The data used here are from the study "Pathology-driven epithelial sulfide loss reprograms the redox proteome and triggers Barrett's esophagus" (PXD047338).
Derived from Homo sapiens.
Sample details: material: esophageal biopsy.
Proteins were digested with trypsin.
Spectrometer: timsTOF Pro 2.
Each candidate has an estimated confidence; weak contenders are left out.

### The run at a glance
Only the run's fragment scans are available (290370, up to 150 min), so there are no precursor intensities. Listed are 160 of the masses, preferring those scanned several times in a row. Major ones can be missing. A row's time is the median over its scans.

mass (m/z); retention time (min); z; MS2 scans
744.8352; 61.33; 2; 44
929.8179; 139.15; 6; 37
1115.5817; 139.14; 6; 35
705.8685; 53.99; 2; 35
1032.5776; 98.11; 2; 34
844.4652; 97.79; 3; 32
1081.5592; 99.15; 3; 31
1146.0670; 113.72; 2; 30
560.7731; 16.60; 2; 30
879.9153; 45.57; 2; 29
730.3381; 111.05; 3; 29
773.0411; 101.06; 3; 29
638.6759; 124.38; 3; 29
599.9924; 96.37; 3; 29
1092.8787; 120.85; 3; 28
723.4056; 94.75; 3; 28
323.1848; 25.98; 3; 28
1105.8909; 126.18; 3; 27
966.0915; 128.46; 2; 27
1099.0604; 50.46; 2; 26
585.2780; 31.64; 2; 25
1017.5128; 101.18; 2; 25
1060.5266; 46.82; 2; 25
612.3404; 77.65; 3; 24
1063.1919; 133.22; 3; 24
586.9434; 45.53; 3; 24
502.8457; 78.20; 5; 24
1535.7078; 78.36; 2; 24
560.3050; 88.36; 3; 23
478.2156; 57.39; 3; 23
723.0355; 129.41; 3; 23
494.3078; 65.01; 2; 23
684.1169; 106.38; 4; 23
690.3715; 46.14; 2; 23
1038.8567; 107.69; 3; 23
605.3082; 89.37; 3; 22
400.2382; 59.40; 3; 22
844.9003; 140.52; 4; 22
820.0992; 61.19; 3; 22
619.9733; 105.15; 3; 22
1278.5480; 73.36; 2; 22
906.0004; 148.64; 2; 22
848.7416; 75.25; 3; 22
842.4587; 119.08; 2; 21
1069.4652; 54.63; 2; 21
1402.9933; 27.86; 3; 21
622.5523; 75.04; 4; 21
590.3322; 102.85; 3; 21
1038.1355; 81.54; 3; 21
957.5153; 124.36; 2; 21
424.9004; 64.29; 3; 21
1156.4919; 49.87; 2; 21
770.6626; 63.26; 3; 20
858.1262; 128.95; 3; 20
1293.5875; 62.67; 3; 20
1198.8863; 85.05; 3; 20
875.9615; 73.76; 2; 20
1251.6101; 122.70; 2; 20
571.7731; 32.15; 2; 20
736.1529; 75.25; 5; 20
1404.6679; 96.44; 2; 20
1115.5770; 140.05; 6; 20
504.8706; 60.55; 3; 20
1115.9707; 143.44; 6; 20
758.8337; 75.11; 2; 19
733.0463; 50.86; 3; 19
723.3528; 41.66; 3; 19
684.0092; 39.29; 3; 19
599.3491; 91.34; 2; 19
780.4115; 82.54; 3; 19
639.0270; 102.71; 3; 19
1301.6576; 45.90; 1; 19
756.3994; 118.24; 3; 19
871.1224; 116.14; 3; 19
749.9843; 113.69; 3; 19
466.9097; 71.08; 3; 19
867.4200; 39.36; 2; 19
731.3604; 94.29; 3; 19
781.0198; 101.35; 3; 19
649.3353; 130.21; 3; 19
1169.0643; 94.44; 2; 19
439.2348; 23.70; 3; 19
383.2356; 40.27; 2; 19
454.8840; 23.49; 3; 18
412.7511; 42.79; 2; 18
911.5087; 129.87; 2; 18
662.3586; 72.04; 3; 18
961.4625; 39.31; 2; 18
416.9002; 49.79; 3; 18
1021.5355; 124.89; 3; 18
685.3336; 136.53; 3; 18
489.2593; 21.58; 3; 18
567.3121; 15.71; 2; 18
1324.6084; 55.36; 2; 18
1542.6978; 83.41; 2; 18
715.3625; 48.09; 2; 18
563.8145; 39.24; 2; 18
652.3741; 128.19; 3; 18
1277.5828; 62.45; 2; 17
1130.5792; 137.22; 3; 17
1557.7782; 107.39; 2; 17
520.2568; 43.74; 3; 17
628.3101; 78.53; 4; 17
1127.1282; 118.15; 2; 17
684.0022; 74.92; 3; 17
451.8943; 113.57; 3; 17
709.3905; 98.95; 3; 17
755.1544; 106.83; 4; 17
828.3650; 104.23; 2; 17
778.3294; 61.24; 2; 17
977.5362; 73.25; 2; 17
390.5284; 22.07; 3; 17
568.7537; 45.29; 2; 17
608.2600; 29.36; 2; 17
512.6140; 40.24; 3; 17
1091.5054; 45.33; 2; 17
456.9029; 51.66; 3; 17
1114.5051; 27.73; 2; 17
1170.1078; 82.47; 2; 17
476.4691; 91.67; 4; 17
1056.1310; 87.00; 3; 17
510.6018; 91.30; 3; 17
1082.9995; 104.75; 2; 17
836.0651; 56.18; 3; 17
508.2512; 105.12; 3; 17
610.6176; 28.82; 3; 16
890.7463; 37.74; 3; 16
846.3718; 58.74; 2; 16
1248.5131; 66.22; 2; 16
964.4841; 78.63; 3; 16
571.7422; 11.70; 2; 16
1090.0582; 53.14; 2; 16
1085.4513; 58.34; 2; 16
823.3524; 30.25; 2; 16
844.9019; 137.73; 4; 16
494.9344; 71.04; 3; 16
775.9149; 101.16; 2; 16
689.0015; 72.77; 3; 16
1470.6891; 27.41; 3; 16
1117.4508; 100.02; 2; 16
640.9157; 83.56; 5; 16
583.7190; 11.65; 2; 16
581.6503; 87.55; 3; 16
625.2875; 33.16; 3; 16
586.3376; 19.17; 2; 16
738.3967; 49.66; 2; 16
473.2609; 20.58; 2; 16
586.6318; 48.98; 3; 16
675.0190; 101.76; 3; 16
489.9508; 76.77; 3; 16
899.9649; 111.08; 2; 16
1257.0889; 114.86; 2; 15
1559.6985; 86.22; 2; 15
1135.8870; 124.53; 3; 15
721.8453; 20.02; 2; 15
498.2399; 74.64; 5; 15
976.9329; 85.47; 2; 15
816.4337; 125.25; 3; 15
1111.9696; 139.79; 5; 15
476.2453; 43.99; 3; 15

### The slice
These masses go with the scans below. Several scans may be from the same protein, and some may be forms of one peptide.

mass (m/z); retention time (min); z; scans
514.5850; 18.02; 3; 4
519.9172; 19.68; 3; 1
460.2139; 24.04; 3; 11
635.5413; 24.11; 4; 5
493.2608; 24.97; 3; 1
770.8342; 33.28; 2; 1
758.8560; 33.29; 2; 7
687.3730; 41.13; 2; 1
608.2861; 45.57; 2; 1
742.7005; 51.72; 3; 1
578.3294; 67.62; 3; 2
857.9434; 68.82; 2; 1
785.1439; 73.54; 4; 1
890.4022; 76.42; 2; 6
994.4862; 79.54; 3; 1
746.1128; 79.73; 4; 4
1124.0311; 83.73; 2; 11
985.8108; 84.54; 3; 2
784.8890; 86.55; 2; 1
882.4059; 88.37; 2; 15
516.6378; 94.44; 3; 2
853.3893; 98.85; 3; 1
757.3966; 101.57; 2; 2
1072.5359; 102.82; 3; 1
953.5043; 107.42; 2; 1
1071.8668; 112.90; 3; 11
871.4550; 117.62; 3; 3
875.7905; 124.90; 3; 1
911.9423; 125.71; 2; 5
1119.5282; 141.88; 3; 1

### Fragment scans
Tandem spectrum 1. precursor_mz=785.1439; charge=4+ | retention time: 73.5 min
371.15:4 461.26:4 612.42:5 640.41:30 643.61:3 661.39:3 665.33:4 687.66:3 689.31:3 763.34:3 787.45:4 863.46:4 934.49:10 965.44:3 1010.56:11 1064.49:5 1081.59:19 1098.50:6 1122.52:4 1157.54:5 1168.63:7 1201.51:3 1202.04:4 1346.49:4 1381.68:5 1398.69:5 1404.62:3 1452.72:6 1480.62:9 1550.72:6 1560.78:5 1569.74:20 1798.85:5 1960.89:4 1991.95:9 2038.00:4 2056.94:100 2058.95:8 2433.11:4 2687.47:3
Peptide call: RVIISAPSADAPM(+31.99)FVM(+15.99)GVNHEKYDNSLK
Estimated confidence: 0.30
Protein: Glyceraldehyde-3-phosphate dehydrogenase (GAPDH, P04406), if the peptide is right
Annotation: 371.15 (internal PSAD), 461.26 (y4), 612.42 (a6), 640.41 (b6), 665.33 (y11-NH3++), 1010.56 (b10), 1064.49 (y18++), 1081.59 (b11), 1157.54 (y20++), 1550.72 (y13), 2056.94 (y17)

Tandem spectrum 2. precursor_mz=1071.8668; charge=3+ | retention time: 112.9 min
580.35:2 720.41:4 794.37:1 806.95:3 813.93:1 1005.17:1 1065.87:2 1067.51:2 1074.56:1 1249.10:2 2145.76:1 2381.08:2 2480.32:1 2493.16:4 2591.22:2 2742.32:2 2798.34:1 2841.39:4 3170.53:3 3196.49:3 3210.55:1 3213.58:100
Peptide call: TTGIVM(+15.99)DSGDGVTHTVPIYE(+14.02)GYALPHAILR
Estimated confidence: 0.15
Other contenders: TTGIVM(+15.99)D(+14.02)SGDGVTHTVPIYEGYALPHAILR [0.10]; TTGIVM(+15.99)DSGD(+14.02)GVTHTVPIYEGYALPHAILR [0.10]
The doubt is over which residue is modified.
Protein: Actin, cytoplasmic 2 (ACTG1, P63261) (or a close relative), if the peptide is right
Annotation under the best match: 794.37 (b16++), 1065.87 (precursor-H2O+++), 2480.32 (y23), 2742.32 (b26), 2841.39 (y26)

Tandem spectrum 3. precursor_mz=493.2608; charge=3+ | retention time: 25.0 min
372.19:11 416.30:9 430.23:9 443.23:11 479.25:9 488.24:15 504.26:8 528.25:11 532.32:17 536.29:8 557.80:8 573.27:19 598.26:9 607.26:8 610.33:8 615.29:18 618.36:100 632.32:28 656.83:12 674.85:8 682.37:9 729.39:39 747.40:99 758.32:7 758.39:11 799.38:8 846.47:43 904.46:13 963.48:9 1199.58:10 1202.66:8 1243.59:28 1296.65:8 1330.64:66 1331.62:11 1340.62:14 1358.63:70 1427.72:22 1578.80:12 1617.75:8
Peptide call: NKFNQVESDKLR
Estimated confidence: 0.99
Protein: Polypeptide N-acetylgalactosaminyltransferase 2 (GALNT2, Q10471)
Annotation: 416.30 (y3), 479.25 (y8-NH3++), 504.26 (b4), 615.29 (b5-NH3), 618.36 (y5), 632.32 (b5), 682.37 (y11++), 729.39 (y6-H2O), 747.40 (y6), 846.47 (y7)

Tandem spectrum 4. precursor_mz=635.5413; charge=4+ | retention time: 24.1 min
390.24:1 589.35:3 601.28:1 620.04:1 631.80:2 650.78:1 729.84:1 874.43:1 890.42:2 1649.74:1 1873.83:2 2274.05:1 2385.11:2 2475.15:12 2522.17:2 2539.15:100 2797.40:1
Peptide call: HQGVM(+31.99)VGMGQKDSYVGDEAQSKR
Estimated confidence: 0.20
Other contenders: HQGVMVGM(+31.99)GQKDSYVGDEAQSKR [0.15]
The doubt is over which residue is modified.
Protein: Actin, cytoplasmic 2 (ACTG1, P63261) (or a close relative), if the peptide is right
Annotation under the best match: 390.24 (y3), 589.35 (y5), 601.28 (y22++++), 650.78 (b12++), 890.42 (y8), 1649.74 (b15), 2274.05 (y21), 2385.11 (y22-NH3), 2539.15 (precursor)

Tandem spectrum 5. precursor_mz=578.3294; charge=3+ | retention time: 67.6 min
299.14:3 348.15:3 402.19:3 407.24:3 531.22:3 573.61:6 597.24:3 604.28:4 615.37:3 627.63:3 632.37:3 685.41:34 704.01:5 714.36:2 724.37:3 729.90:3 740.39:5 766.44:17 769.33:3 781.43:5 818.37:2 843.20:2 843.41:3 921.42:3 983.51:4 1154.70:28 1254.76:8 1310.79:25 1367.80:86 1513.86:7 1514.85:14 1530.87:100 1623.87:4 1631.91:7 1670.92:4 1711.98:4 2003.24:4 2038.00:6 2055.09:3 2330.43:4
Peptide call: TTYGGVSGTAIRPIALR
Estimated confidence: 0.90
Protein: Dihydropyrimidine dehydrogenase [NADP(+)] (DPYD, Q12882)
Annotation: 348.15 (b3-H2O), 1154.70 (y11), 1310.79 (y13), 1367.80 (y14), 1513.86 (y15-NH3), 1530.87 (y15), 1631.91 (y16)

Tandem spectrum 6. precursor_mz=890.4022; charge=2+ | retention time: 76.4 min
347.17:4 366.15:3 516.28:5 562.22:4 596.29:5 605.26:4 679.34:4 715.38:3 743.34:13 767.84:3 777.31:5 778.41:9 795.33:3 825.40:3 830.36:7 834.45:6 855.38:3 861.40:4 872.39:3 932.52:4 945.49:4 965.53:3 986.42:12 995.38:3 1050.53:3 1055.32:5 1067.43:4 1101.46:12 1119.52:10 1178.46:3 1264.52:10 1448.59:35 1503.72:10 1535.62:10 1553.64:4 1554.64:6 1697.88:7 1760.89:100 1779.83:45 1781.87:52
Peptide call: LISW(+15.99)YDNEFGYSNR
Estimated confidence: 0.40
Protein: Glyceraldehyde-3-phosphate dehydrogenase (GAPDH, P04406), if the peptide is right
Annotation: 516.28 (b4), 679.34 (b5), 743.34 (y6), 777.31 (y12++), 872.39 (y7), 986.42 (y8), 1101.46 (y9), 1264.52 (y10), 1448.59 (y11-H2O), 1535.62 (y12-H2O), 1553.64 (y12), 1554.64 (y12 M+1)

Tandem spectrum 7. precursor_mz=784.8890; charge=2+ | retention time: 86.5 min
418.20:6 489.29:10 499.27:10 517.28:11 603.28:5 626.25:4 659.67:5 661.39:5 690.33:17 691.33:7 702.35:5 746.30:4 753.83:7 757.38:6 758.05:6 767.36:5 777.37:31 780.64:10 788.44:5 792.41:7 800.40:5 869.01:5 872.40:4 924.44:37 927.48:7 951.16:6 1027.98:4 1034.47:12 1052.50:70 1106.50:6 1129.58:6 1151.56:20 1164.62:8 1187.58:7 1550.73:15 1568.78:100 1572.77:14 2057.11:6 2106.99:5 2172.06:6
Peptide call: GLGW(+3.99)VQFSSEEGLR
Estimated confidence: 0.35
Protein: SRA stem-loop-interacting RNA-binding protein, mitochondrial (SLIRP, Q9GZT3), if the peptide is right
Annotation: 418.20 (b4), 499.27 (b5-H2O), 517.28 (b5), 690.33 (y6), 691.33 (y12-NH3++), 777.37 (y7), 792.41 (b7), 924.44 (y8), 1052.50 (y9), 1151.56 (y10)

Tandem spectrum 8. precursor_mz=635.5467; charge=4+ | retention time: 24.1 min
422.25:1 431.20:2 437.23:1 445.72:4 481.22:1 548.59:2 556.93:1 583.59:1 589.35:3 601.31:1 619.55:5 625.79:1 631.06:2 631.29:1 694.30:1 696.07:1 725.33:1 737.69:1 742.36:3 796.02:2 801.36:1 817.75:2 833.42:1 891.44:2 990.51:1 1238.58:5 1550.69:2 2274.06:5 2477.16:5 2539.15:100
Peptide call: HQGVM(+15.99)VGM(+15.99)GQKDSYVGDEAQSKR
Estimated confidence: 0.40
Protein: Actin, cytoplasmic 2 (ACTG1, P63261) (or a close relative), if the peptide is right
Annotation: 445.72 (y8++), 589.35 (y5), 619.55 (precursor-CH4SO++++), 631.06 (precursor-H2O++++), 631.29 (precursor-NH3++++), 694.30 (b13++), 725.33 (b7), 833.42 (y7), 1550.69 (b14), 2274.06 (y21)

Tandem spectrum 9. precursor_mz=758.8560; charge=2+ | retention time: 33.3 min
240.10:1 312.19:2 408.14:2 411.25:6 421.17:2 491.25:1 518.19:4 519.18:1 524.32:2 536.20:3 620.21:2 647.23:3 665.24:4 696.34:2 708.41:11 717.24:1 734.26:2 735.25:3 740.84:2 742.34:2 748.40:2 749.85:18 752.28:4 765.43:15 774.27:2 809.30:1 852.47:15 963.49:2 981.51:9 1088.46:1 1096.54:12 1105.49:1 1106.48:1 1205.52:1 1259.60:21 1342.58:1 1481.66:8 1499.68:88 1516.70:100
Peptide call: QEYDESGPSIVHR
Estimated confidence: 0.99
Protein: Actin, cytoplasmic 2 (ACTG1, P63261) (or a close relative)
Annotation: 240.10 (b2-H2O), 408.14 (internal EYD), 411.25 (y3), 421.17 (b3), 491.25 (y9++), 518.19 (b4-H2O), 519.18 (b4-NH3), 524.32 (y4), 536.20 (b4), 647.23 (b5-H2O), 665.24 (b5), 708.41 (y6), 734.26 (b6-H2O), 735.25 (b6-NH3), 748.40 (y7-NH3), 749.85 (precursor-H2O++), 752.28 (b6), 765.43 (y7), 809.30 (b7), 852.47 (y8), 963.49 (y9-H2O), 981.51 (y9), 1088.46 (b10-H2O), 1096.54 (y10), 1205.52 (b11), 1259.60 (y11), 1342.58 (b12), 1516.70 (precursor)

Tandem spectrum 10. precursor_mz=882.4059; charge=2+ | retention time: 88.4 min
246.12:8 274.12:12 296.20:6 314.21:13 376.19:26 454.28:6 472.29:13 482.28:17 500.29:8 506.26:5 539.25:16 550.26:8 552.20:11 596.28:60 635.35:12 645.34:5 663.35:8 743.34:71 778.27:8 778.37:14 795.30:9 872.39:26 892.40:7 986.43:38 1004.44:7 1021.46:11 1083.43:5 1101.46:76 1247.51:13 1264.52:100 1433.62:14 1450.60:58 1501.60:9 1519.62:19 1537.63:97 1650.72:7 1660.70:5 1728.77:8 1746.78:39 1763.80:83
Peptide call: LISWYDNEFGYSNR
Estimated confidence: 0.99
Protein: Glyceraldehyde-3-phosphate dehydrogenase (GAPDH, P04406)
Annotation: 246.12 (internal SW-CO), 274.12 (internal SW), 296.20 (b3-H2O), 314.21 (b3), 376.19 (y3), 472.29 (a4), 482.28 (b4-H2O), 500.29 (b4), 539.25 (y4), 550.26 (internal ISWY), 552.20 (internal SWYD), 596.28 (y5), 635.35 (a5), 645.34 (b5-H2O), 663.35 (b5), 743.34 (y6), 778.37 (b6), 872.39 (y7), 986.43 (y8), 1004.44 (b8-NH3), 1021.46 (b8), 1083.43 (y9-H2O), 1101.46 (y9), 1247.51 (y10-NH3), 1264.52 (y10), 1450.60 (y11), 1519.62 (y12-H2O), 1537.63 (y12), 1650.72 (y13), 1763.80 (precursor)

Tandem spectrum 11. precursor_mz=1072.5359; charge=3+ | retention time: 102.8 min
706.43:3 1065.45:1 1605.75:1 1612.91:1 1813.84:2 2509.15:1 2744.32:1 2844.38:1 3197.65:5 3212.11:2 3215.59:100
Peptide call: TTGIVM(+31.99)DSGDGVTHTVPIYEGYALPHAILR
Estimated confidence: 0.30
Protein: Actin, cytoplasmic 2 (ACTG1, P63261) (or a close relative), if the peptide is right
Annotation: 706.43 (y6), 1612.91 (y14), 1813.84 (b18), 2744.32 (b26), 3215.59 (precursor)

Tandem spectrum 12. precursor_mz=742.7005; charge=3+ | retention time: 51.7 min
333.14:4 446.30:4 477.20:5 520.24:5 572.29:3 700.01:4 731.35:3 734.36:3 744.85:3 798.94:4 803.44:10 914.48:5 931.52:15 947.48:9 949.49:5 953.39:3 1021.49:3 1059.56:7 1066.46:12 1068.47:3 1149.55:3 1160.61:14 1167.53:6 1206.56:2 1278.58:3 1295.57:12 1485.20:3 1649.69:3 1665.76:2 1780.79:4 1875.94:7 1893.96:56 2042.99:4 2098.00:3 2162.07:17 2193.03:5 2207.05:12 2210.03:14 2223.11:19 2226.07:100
Peptide call: GAGM(+15.99)P(+15.99)GQHGQITQQELDTVVK
Estimated confidence: 0.35
Protein: Protein ERGIC-53 (LMAN1, P49257), if the peptide is right
Annotation: 446.30 (y4), 477.20 (b10++), 572.29 (y10-NH3++), 700.01 (y19+++), 803.44 (y7), 914.48 (y8-NH3), 931.52 (y8), 947.48 (y17++), 953.39 (b10), 1059.56 (y9), 1066.46 (b11), 1160.61 (y10), 1167.53 (b12), 1295.57 (b13), 1665.76 (b16), 1780.79 (b17), 1875.94 (y17-H2O), 1893.96 (y17), 2098.00 (y19), 2226.07 (precursor)

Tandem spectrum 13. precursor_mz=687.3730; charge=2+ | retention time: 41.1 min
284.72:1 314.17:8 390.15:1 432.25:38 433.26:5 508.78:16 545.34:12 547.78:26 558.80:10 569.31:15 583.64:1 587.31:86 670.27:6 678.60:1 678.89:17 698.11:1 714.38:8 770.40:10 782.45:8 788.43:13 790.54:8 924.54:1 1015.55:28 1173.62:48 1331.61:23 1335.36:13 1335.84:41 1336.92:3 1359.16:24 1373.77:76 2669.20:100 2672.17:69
Peptide call: SIGTGGIQDLKER
Estimated confidence: 0.99
Protein: Exocyst complex component 5 (EXOC5, O00471)
Annotation: 432.25 (y3), 545.34 (y4), 558.80 (y10++), 587.31 (y11++), 714.38 (b8), 770.40 (y6-H2O), 788.43 (y6), 1015.55 (y9), 1173.62 (y11)

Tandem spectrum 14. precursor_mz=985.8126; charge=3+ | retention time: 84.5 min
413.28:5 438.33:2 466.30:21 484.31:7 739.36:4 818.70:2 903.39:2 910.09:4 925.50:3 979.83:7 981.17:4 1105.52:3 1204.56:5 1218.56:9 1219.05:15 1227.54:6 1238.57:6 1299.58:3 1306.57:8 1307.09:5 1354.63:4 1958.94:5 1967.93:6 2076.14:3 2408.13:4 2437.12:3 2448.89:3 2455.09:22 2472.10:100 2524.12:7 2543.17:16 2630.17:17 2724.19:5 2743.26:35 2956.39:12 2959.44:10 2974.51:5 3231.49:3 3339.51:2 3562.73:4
Peptide call: VIISAPSADAPMFVMGVNHEKYDNSLK, carrying a sodium ion in place of a proton (+21.982 Da) at an undetermined site
Estimated confidence: 0.40
Protein: Glyceraldehyde-3-phosphate dehydrogenase (GAPDH, P04406), if the peptide is right
Annotation: 413.28 (b4), 466.30 (b5-H2O), 484.31 (b5), 739.36 (y6), 925.50 (b10), 979.83 (precursor-H2O+++), 1227.54 (y22-H2O++), 1306.57 (y24-H2O++), 1307.09 (y24-NH3++), 2455.09 (y22-NH3), 2472.10 (y22), 2543.17 (y23), 2630.17 (y24), 2743.26 (y25)

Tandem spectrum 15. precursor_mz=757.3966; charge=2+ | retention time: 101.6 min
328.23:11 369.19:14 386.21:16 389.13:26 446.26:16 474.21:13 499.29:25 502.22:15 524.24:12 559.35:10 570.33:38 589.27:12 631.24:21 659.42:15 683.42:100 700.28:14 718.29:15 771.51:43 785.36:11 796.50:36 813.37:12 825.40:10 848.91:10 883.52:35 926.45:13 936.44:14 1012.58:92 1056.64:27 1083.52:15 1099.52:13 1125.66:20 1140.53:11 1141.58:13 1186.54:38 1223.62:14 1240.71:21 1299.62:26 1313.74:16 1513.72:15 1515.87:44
Peptide call: DSADIESILALNPR
Estimated confidence: 0.99
Protein: Dihydropyrimidine dehydrogenase [NADP(+)] (DPYD, Q12882)
Annotation: 369.19 (y3-NH3), 386.21 (y3), 389.13 (b4), 474.21 (a5), 499.29 (y4), 502.22 (b5), 570.33 (y5), 683.42 (y6), 700.28 (b7-H2O), 718.29 (b7), 796.50 (y7), 813.37 (b8-H2O), 883.52 (y8), 926.45 (b9-H2O), 1012.58 (y9), 1125.66 (y10), 1240.71 (y11)

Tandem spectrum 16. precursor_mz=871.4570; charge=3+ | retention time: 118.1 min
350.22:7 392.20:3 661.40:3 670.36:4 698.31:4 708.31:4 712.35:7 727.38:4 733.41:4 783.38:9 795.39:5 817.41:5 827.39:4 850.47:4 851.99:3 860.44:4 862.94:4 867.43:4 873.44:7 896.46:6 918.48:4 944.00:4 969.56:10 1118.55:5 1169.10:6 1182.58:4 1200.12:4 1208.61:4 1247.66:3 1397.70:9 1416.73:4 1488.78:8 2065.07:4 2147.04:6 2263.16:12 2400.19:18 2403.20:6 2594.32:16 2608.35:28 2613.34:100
Peptide call: VIHDNFGIVEGLM(+15.99)TTVHAITATQ(+0.98)K
Estimated confidence: 0.55
Other contenders: VIHDNFGIVEGLM(+15.99)TTVHAITATQK selected as M+1 [0.20]
A deamidated peptide is hard to tell from a heavier isotope of the unmodified one.
Protein: Glyceraldehyde-3-phosphate dehydrogenase (GAPDH, P04406), if the peptide is right
Annotation under the best match: 350.22 (b3), 392.20 (b7++), 712.35 (b13-H2O++), 733.41 (y7), 783.38 (b7), 862.94 (b16-H2O++), 896.46 (b8), 944.00 (y18++), 1169.10 (b22++), 1488.78 (y14), 2263.16 (y21), 2400.19 (y22)

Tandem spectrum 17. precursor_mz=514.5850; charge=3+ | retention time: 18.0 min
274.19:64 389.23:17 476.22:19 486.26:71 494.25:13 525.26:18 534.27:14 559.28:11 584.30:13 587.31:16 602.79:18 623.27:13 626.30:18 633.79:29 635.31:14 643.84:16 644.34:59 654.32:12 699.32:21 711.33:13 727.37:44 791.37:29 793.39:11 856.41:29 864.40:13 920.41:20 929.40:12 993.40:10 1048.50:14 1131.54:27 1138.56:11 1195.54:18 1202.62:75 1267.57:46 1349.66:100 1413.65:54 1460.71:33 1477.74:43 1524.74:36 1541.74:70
Peptide call: KFAM(+15.99)KEM(+15.99)GTPDVR
Estimated confidence: 0.99
Protein: Large ribosomal subunit protein eL31 (RPL31, P62899)
Annotation: 274.19 (y2), 486.26 (y4), 494.25 (b4), 587.31 (y5), 633.79 (y11++), 644.34 (y6), 727.37 (y7-CH4SO), 791.37 (y7), 856.41 (y8-CH4SO), 920.41 (y8), 1048.50 (y9), 1195.54 (y10), 1349.66 (y12-CH4SO), 1413.65 (y12), 1541.74 (precursor)

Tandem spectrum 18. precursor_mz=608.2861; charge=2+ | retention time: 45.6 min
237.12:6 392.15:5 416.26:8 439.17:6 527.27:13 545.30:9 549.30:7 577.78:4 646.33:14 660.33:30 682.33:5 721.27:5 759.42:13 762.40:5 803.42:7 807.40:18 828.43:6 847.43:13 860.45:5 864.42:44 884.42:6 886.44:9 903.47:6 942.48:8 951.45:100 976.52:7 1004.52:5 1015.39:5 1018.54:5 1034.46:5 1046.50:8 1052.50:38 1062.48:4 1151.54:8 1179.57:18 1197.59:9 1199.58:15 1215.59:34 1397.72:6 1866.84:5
Peptide call: YTSGFDELQR
Estimated confidence: 0.99
Protein: Kunitz-type protease inhibitor 1 (SPINT1, O43278)
Annotation: 237.12 (a2), 416.26 (y3), 545.30 (y4), 660.33 (y5), 807.40 (y6), 864.42 (y7), 951.45 (y8), 1052.50 (y9)

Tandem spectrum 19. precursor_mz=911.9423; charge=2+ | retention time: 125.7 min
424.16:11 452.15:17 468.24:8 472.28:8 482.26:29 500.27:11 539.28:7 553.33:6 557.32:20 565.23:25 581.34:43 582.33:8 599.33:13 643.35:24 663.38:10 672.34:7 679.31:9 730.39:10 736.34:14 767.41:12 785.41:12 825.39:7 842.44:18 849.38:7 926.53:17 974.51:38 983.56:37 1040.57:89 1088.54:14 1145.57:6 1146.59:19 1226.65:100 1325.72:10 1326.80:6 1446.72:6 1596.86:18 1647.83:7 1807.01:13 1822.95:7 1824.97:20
Peptide call: (+42.01)-M(+15.99)DFLLGNPFSSPVGQR
Estimated confidence: 0.90
Protein: Target of Myb1 membrane trafficking protein (TOM1, O60784)
Annotation: 424.16 (a3), 452.15 (b3), 565.23 (b4), 643.35 (y6), 730.39 (y7), 849.38 (b7), 974.51 (y9), 1088.54 (y10), 1145.57 (y11)

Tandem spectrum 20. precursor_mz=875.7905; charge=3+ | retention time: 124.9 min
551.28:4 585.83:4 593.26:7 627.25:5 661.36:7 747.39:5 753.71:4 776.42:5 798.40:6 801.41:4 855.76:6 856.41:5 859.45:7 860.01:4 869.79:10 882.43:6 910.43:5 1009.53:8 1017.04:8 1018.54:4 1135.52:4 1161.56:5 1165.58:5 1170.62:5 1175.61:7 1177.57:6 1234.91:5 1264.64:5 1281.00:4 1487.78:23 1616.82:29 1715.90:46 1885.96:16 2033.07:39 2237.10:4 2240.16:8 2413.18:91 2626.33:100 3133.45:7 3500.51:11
Peptide call: no confident match

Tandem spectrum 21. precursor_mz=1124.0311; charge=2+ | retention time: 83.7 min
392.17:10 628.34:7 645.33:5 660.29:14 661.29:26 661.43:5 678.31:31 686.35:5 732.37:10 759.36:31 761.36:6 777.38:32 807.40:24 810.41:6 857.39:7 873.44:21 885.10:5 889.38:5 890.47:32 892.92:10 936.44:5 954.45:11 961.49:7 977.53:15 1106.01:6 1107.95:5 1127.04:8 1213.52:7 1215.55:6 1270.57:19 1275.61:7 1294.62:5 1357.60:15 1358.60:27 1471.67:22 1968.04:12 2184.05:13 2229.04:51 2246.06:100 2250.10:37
Peptide call: DLYANTVLSGGTTM(+15.99)YP(+15.99)GIADR
Estimated confidence: 0.25
Protein: Actin, cytoplasmic 2 (ACTG1, P63261) (or a close relative), if the peptide is right
Annotation: 660.29 (b6-H2O), 678.31 (b6), 759.36 (b7-H2O), 777.38 (b7), 807.40 (y7), 873.44 (b8-NH3), 890.47 (b8), 892.92 (y17++), 954.45 (y8), 1270.57 (y12), 1275.61 (b13-H2O), 1357.60 (y13)

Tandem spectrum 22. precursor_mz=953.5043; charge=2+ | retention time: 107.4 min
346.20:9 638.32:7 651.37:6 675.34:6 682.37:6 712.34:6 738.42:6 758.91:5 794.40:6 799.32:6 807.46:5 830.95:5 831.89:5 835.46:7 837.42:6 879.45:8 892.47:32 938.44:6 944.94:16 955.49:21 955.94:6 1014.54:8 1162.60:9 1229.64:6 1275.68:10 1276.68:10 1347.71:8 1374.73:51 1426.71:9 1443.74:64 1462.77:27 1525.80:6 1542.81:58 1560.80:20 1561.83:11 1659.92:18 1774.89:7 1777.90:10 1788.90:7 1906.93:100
Peptide call: LTGM(+15.99)AFRVPTANVSVVDL
Estimated confidence: 0.60
Protein: Glyceraldehyde-3-phosphate dehydrogenase (GAPDH, P04406), if the peptide is right
Annotation: 346.20 (y3), 638.32 (b12++), 837.42 (y16-H2O++), 879.45 (b17-NH3++), 892.47 (b8), 1014.54 (y10), 1374.73 (b13), 1443.74 (b14-H2O), 1542.81 (b15-H2O), 1560.80 (b15), 1659.92 (b16), 1774.89 (b17)

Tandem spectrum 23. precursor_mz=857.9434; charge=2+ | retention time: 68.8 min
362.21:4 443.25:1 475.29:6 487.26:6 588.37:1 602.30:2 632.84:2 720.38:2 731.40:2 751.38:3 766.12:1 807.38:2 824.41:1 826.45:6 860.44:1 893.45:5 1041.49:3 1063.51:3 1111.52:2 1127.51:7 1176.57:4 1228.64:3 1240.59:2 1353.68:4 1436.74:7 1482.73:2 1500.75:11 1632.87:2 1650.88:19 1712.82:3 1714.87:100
Peptide call: TIFIISM(+15.99)YKDSQPR
Estimated confidence: 0.99
Protein: Interleukin-18 (IL18, Q14116)
Annotation: 362.21 (b3), 475.29 (b4), 487.26 (y4), 588.37 (b5), 602.30 (y5), 893.45 (y7), 1127.51 (y9), 1228.64 (b10), 1240.59 (y10), 1353.68 (y11), 1436.74 (y12-CH4SO), 1482.73 (y12-H2O), 1500.75 (y12), 1714.87 (precursor)

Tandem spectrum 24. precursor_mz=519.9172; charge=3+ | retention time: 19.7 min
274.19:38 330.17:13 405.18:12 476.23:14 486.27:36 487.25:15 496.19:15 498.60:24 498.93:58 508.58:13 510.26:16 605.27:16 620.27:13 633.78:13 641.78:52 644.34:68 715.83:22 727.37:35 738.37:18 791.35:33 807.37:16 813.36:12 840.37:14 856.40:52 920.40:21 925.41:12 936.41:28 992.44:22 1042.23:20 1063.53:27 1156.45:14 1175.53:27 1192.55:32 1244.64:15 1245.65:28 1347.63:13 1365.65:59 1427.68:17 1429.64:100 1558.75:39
Against scan 17, this peptide measures about 16.00 Da heavier. Shared peaks include that scan's y2, y4 and y6. Moved by the same mass, divided by the ion's charge: scan 17's y7 to 807.37, y8 to 936.41, y11++ to 641.78, y12 to 1429.64.
Peptide call: KFAM(+15.99)KEM(+31.99)GTPDVR
Estimated confidence: 0.90
Protein: Large ribosomal subunit protein eL31 (RPL31, P62899)
Annotation: 274.19 (y2), 330.17 (b3-NH3), 405.18 (internal M(+15.99)KE), 476.23 (b4-H2O), 486.27 (y4), 633.78 (b11-H2O++), 641.78 (y11++), 644.34 (y6), 807.37 (y7), 936.41 (y8), 1365.65 (y12-CH4SO), 1429.64 (y12)

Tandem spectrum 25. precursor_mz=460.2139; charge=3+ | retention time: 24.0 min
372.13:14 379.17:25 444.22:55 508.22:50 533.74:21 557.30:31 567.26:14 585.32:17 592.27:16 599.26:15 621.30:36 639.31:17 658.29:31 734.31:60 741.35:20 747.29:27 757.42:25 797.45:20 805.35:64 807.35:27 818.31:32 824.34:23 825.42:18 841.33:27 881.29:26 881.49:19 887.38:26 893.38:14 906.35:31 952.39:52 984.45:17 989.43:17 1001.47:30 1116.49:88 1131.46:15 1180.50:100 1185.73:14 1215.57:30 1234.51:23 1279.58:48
Peptide call: VVDLM(+15.99)AHM(+31.99)ASKE
Estimated confidence: 0.40
Protein: Glyceraldehyde-3-phosphate dehydrogenase (GAPDH, P04406), if the peptide is right
Annotation: 372.13 (internal AHM(+31.99)), 734.31 (y6), 805.35 (y7), 952.39 (y8), 1001.47 (y9-CH4SO), 1116.49 (y10-CH4SO), 1180.50 (y10), 1215.57 (y11-CH4SO), 1279.58 (y11)

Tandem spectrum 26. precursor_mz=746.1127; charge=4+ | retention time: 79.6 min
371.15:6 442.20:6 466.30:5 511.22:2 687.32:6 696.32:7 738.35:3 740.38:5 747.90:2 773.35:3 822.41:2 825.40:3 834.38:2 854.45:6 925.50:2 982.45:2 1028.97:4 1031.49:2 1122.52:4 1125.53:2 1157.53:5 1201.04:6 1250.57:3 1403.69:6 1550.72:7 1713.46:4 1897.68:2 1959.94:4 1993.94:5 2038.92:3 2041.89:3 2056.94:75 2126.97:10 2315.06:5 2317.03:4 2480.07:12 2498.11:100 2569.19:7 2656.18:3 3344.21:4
Peptide call: VIISAPSADAPM(+31.99)FVM(+15.99)GVNHEKYDNSLK
Estimated confidence: 0.35
Protein: Glyceraldehyde-3-phosphate dehydrogenase (GAPDH, P04406), if the peptide is right
Annotation: 371.15 (internal PSAD), 466.30 (b5-H2O), 825.40 (y14++), 854.45 (b9), 925.50 (b10), 1028.97 (y17++), 1125.53 (y20-CH4SO++), 1157.53 (y20++), 1201.04 (y21++), 1403.69 (y12), 1550.72 (y13), 2038.92 (y17-H2O), 2056.94 (y17), 2498.11 (y22), 2569.19 (y23), 2656.18 (y24)

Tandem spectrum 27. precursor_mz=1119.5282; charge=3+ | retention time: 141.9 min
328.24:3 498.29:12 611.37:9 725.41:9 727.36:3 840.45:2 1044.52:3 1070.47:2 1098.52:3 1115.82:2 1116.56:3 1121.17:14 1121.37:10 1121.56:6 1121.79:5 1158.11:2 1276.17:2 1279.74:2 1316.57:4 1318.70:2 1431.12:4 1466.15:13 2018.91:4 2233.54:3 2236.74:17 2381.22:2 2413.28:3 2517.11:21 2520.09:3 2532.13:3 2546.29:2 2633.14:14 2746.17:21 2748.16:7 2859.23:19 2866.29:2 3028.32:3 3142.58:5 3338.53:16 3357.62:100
Peptide call: VDIVAINDPFIDLNYM(+15.99)VYM(+31.99)FQYDSTHGK
Estimated confidence: 0.30
Protein: Glyceraldehyde-3-phosphate dehydrogenase (GAPDH, P04406), if the peptide is right
Annotation: 498.29 (b5), 611.37 (b6), 725.41 (b7), 840.45 (b8), 1316.57 (y21++), 2517.11 (y20), 2746.17 (y22), 2859.23 (y23), 2866.29 (y24-CH4SO)

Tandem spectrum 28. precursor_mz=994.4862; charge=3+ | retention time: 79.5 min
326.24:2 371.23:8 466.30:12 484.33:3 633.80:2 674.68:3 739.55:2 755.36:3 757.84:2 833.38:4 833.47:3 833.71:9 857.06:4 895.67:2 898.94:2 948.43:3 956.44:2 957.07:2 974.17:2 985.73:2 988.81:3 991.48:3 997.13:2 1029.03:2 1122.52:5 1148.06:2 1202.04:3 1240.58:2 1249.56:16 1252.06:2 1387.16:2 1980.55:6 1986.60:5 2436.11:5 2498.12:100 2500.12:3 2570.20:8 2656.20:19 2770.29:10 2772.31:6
Peptide call: no confident match

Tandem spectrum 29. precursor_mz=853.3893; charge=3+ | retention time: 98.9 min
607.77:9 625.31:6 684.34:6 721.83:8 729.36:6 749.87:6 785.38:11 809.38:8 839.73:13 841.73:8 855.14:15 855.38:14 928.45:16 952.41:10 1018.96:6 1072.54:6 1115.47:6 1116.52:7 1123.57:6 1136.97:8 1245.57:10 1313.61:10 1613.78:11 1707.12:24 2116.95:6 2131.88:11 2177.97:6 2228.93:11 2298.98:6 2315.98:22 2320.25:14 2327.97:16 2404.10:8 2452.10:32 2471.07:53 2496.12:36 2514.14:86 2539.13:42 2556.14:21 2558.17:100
Peptide call: IKWGDAGAEYVVESTGVFTTM(+15.99)EK and an aluminium ion in place of three protons (+23.958 Da), position not fixed by the fragments
Estimated confidence: 0.40
Protein: Glyceraldehyde-3-phosphate dehydrogenase (GAPDH, P04406), if the peptide is right
Annotation: 607.77 (b11++), 721.83 (b13++), 928.45 (y8), 952.41 (b9), 1115.47 (b10), 1116.52 (y10), 1245.57 (y11), 1313.61 (b12), 2298.98 (y21-H2O), 2558.17 (precursor)

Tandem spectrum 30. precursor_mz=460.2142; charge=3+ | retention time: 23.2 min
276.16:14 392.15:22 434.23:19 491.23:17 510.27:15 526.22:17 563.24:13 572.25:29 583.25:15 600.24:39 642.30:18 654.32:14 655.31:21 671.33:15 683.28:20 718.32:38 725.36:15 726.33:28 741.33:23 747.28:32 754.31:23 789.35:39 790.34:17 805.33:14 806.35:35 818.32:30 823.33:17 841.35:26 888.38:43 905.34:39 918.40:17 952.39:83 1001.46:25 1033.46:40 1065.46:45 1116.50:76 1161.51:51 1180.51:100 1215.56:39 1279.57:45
Peptide call: VVDLM(+31.99)AHM(+15.99)ASKE
Estimated confidence: 0.85
Protein: Glyceraldehyde-3-phosphate dehydrogenase (GAPDH, P04406)
Annotation: 276.16 (y2), 392.15 (internal DLM(+31.99)), 434.23 (y4), 718.32 (y6), 725.36 (y7-CH4SO), 789.35 (y7), 952.39 (y8), 1065.46 (y9), 1116.50 (y10-CH4SO), 1180.51 (y10), 1279.57 (y11)

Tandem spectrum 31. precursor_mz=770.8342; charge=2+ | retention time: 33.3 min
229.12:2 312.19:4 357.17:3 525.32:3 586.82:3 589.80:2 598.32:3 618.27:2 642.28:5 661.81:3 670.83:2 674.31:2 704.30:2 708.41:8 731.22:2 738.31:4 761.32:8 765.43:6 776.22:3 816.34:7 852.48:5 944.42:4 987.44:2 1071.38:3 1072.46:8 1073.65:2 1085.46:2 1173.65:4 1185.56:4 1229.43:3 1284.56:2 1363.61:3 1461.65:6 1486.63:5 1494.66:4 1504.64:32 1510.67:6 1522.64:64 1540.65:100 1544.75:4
Peptide call: QEYDESGPSIVHR + an aluminium ion in place of three protons (+23.958 Da) (site open)
Estimated confidence: 0.40
Protein: Actin, cytoplasmic 2 (ACTG1, P63261) (or a close relative), if the peptide is right
Annotation: 642.28 (y11++), 708.41 (y6), 765.43 (y7), 776.22 (b6), 1540.65 (precursor)

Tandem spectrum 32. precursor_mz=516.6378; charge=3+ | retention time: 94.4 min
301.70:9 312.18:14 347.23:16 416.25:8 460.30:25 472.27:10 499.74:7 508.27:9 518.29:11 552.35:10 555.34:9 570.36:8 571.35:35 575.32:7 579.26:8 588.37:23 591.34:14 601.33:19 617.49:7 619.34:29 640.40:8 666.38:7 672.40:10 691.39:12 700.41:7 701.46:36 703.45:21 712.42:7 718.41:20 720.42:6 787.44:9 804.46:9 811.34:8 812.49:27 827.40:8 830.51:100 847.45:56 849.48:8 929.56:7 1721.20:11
Peptide call: KFLETVELQISLK
Estimated confidence: 0.99
Protein: Large ribosomal subunit protein uL1 (RPL10A, P62906)
Annotation: 347.23 (y3), 460.30 (y4), 518.29 (b4), 570.36 (y5-H2O), 571.35 (y5-NH3), 588.37 (y5), 601.33 (b5-H2O), 619.34 (b5), 700.41 (b6-H2O), 701.46 (y6), 718.41 (b6), 812.49 (y7-H2O), 830.51 (y7), 847.45 (b7), 929.56 (y8)

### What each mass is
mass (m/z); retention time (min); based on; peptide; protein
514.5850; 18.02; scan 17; KFAM(+15.99)KEM(+15.99)GTPDVR; RPL31
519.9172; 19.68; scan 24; KFAM(+15.99)KEM(+31.99)GTPDVR; RPL31
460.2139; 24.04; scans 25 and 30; VVDLM(+31.99)AHM(+15.99)ASKE; GAPDH
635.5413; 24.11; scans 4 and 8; HQGVM(+15.99)VGM(+15.99)GQKDSYVGDEAQSKR (only a guess); ACTG1 (or a close relative), if the peptide is right
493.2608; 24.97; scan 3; NKFNQVESDKLR; GALNT2
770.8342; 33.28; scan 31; QEYDESGPSIVHR plus an aluminium ion in place of three protons (+23.958 Da), site not determined (only a guess); ACTG1 (or a close relative), if the peptide is right
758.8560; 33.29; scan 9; QEYDESGPSIVHR; ACTG1 (or a close relative)
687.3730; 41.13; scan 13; SIGTGGIQDLKER; EXOC5
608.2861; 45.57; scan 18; YTSGFDELQR; SPINT1
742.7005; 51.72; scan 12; GAGM(+15.99)P(+15.99)GQHGQITQQELDTVVK (only a guess); LMAN1, if the peptide is right
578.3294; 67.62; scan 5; TTYGGVSGTAIRPIALR; DPYD
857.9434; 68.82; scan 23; TIFIISM(+15.99)YKDSQPR; IL18
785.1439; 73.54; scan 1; RVIISAPSADAPM(+31.99)FVM(+15.99)GVNHEKYDNSLK (only a guess); GAPDH, if the peptide is right
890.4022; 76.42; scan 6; LISW(+15.99)YDNEFGYSNR (only a guess); GAPDH, if the peptide is right
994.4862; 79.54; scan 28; unknown; -
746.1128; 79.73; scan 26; VIISAPSADAPM(+31.99)FVM(+15.99)GVNHEKYDNSLK (only a guess); GAPDH, if the peptide is right
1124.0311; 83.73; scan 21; DLYANTVLSGGTTM(+15.99)YP(+15.99)GIADR (only a guess); ACTG1 (or a close relative), if the peptide is right
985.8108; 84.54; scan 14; VIISAPSADAPMFVMGVNHEKYDNSLK plus a sodium ion in place of a proton (+21.982 Da), site not determined (only a guess); GAPDH, if the peptide is right
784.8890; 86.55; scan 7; GLGW(+3.99)VQFSSEEGLR (only a guess); SLIRP, if the peptide is right
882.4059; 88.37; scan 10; LISWYDNEFGYSNR; GAPDH
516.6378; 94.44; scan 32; KFLETVELQISLK; RPL10A
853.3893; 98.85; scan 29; IKWGDAGAEYVVESTGVFTTM(+15.99)EK + an aluminium ion in place of three protons (+23.958 Da) (site open) (only a guess); GAPDH, if the peptide is right
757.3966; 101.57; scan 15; DSADIESILALNPR; DPYD
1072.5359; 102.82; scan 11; TTGIVM(+31.99)DSGDGVTHTVPIYEGYALPHAILR (only a guess); ACTG1 (or a close relative), if the peptide is right
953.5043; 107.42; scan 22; LTGM(+15.99)AFRVPTANVSVVDL (uncertain); GAPDH, if the peptide is right
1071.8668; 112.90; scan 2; TTGIVM(+15.99)DSGDGVTHTVPIYE(+14.02)GYALPHAILR (only a guess); ACTG1 (or a close relative), if the peptide is right
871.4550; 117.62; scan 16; VIHDNFGIVEGLM(+15.99)TTVHAITATQ(+0.98)K (uncertain); GAPDH, if the peptide is right
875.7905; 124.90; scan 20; unknown; -
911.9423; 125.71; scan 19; (+42.01)-M(+15.99)DFLLGNPFSSPVGQR; TOM1
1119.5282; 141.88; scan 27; VDIVAINDPFIDLNYM(+15.99)VYM(+31.99)FQYDSTHGK (only a guess); GAPDH, if the peptide is right

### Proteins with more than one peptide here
- Scans 5 and 15: 2 peptides of Dihydropyrimidine dehydrogenase [NADP(+)] (DPYD, Q12882). These scans cover residues 8-21 and 760-776 of its 1025 residues.
- Scans 10 and 30: 2 peptides of Glyceraldehyde-3-phosphate dehydrogenase (GAPDH, P04406). These scans cover residues 310-335 of its 335 residues. Scans 1, 6, 14, 16, 22, 25, 26, 27 and 29 may belong here too.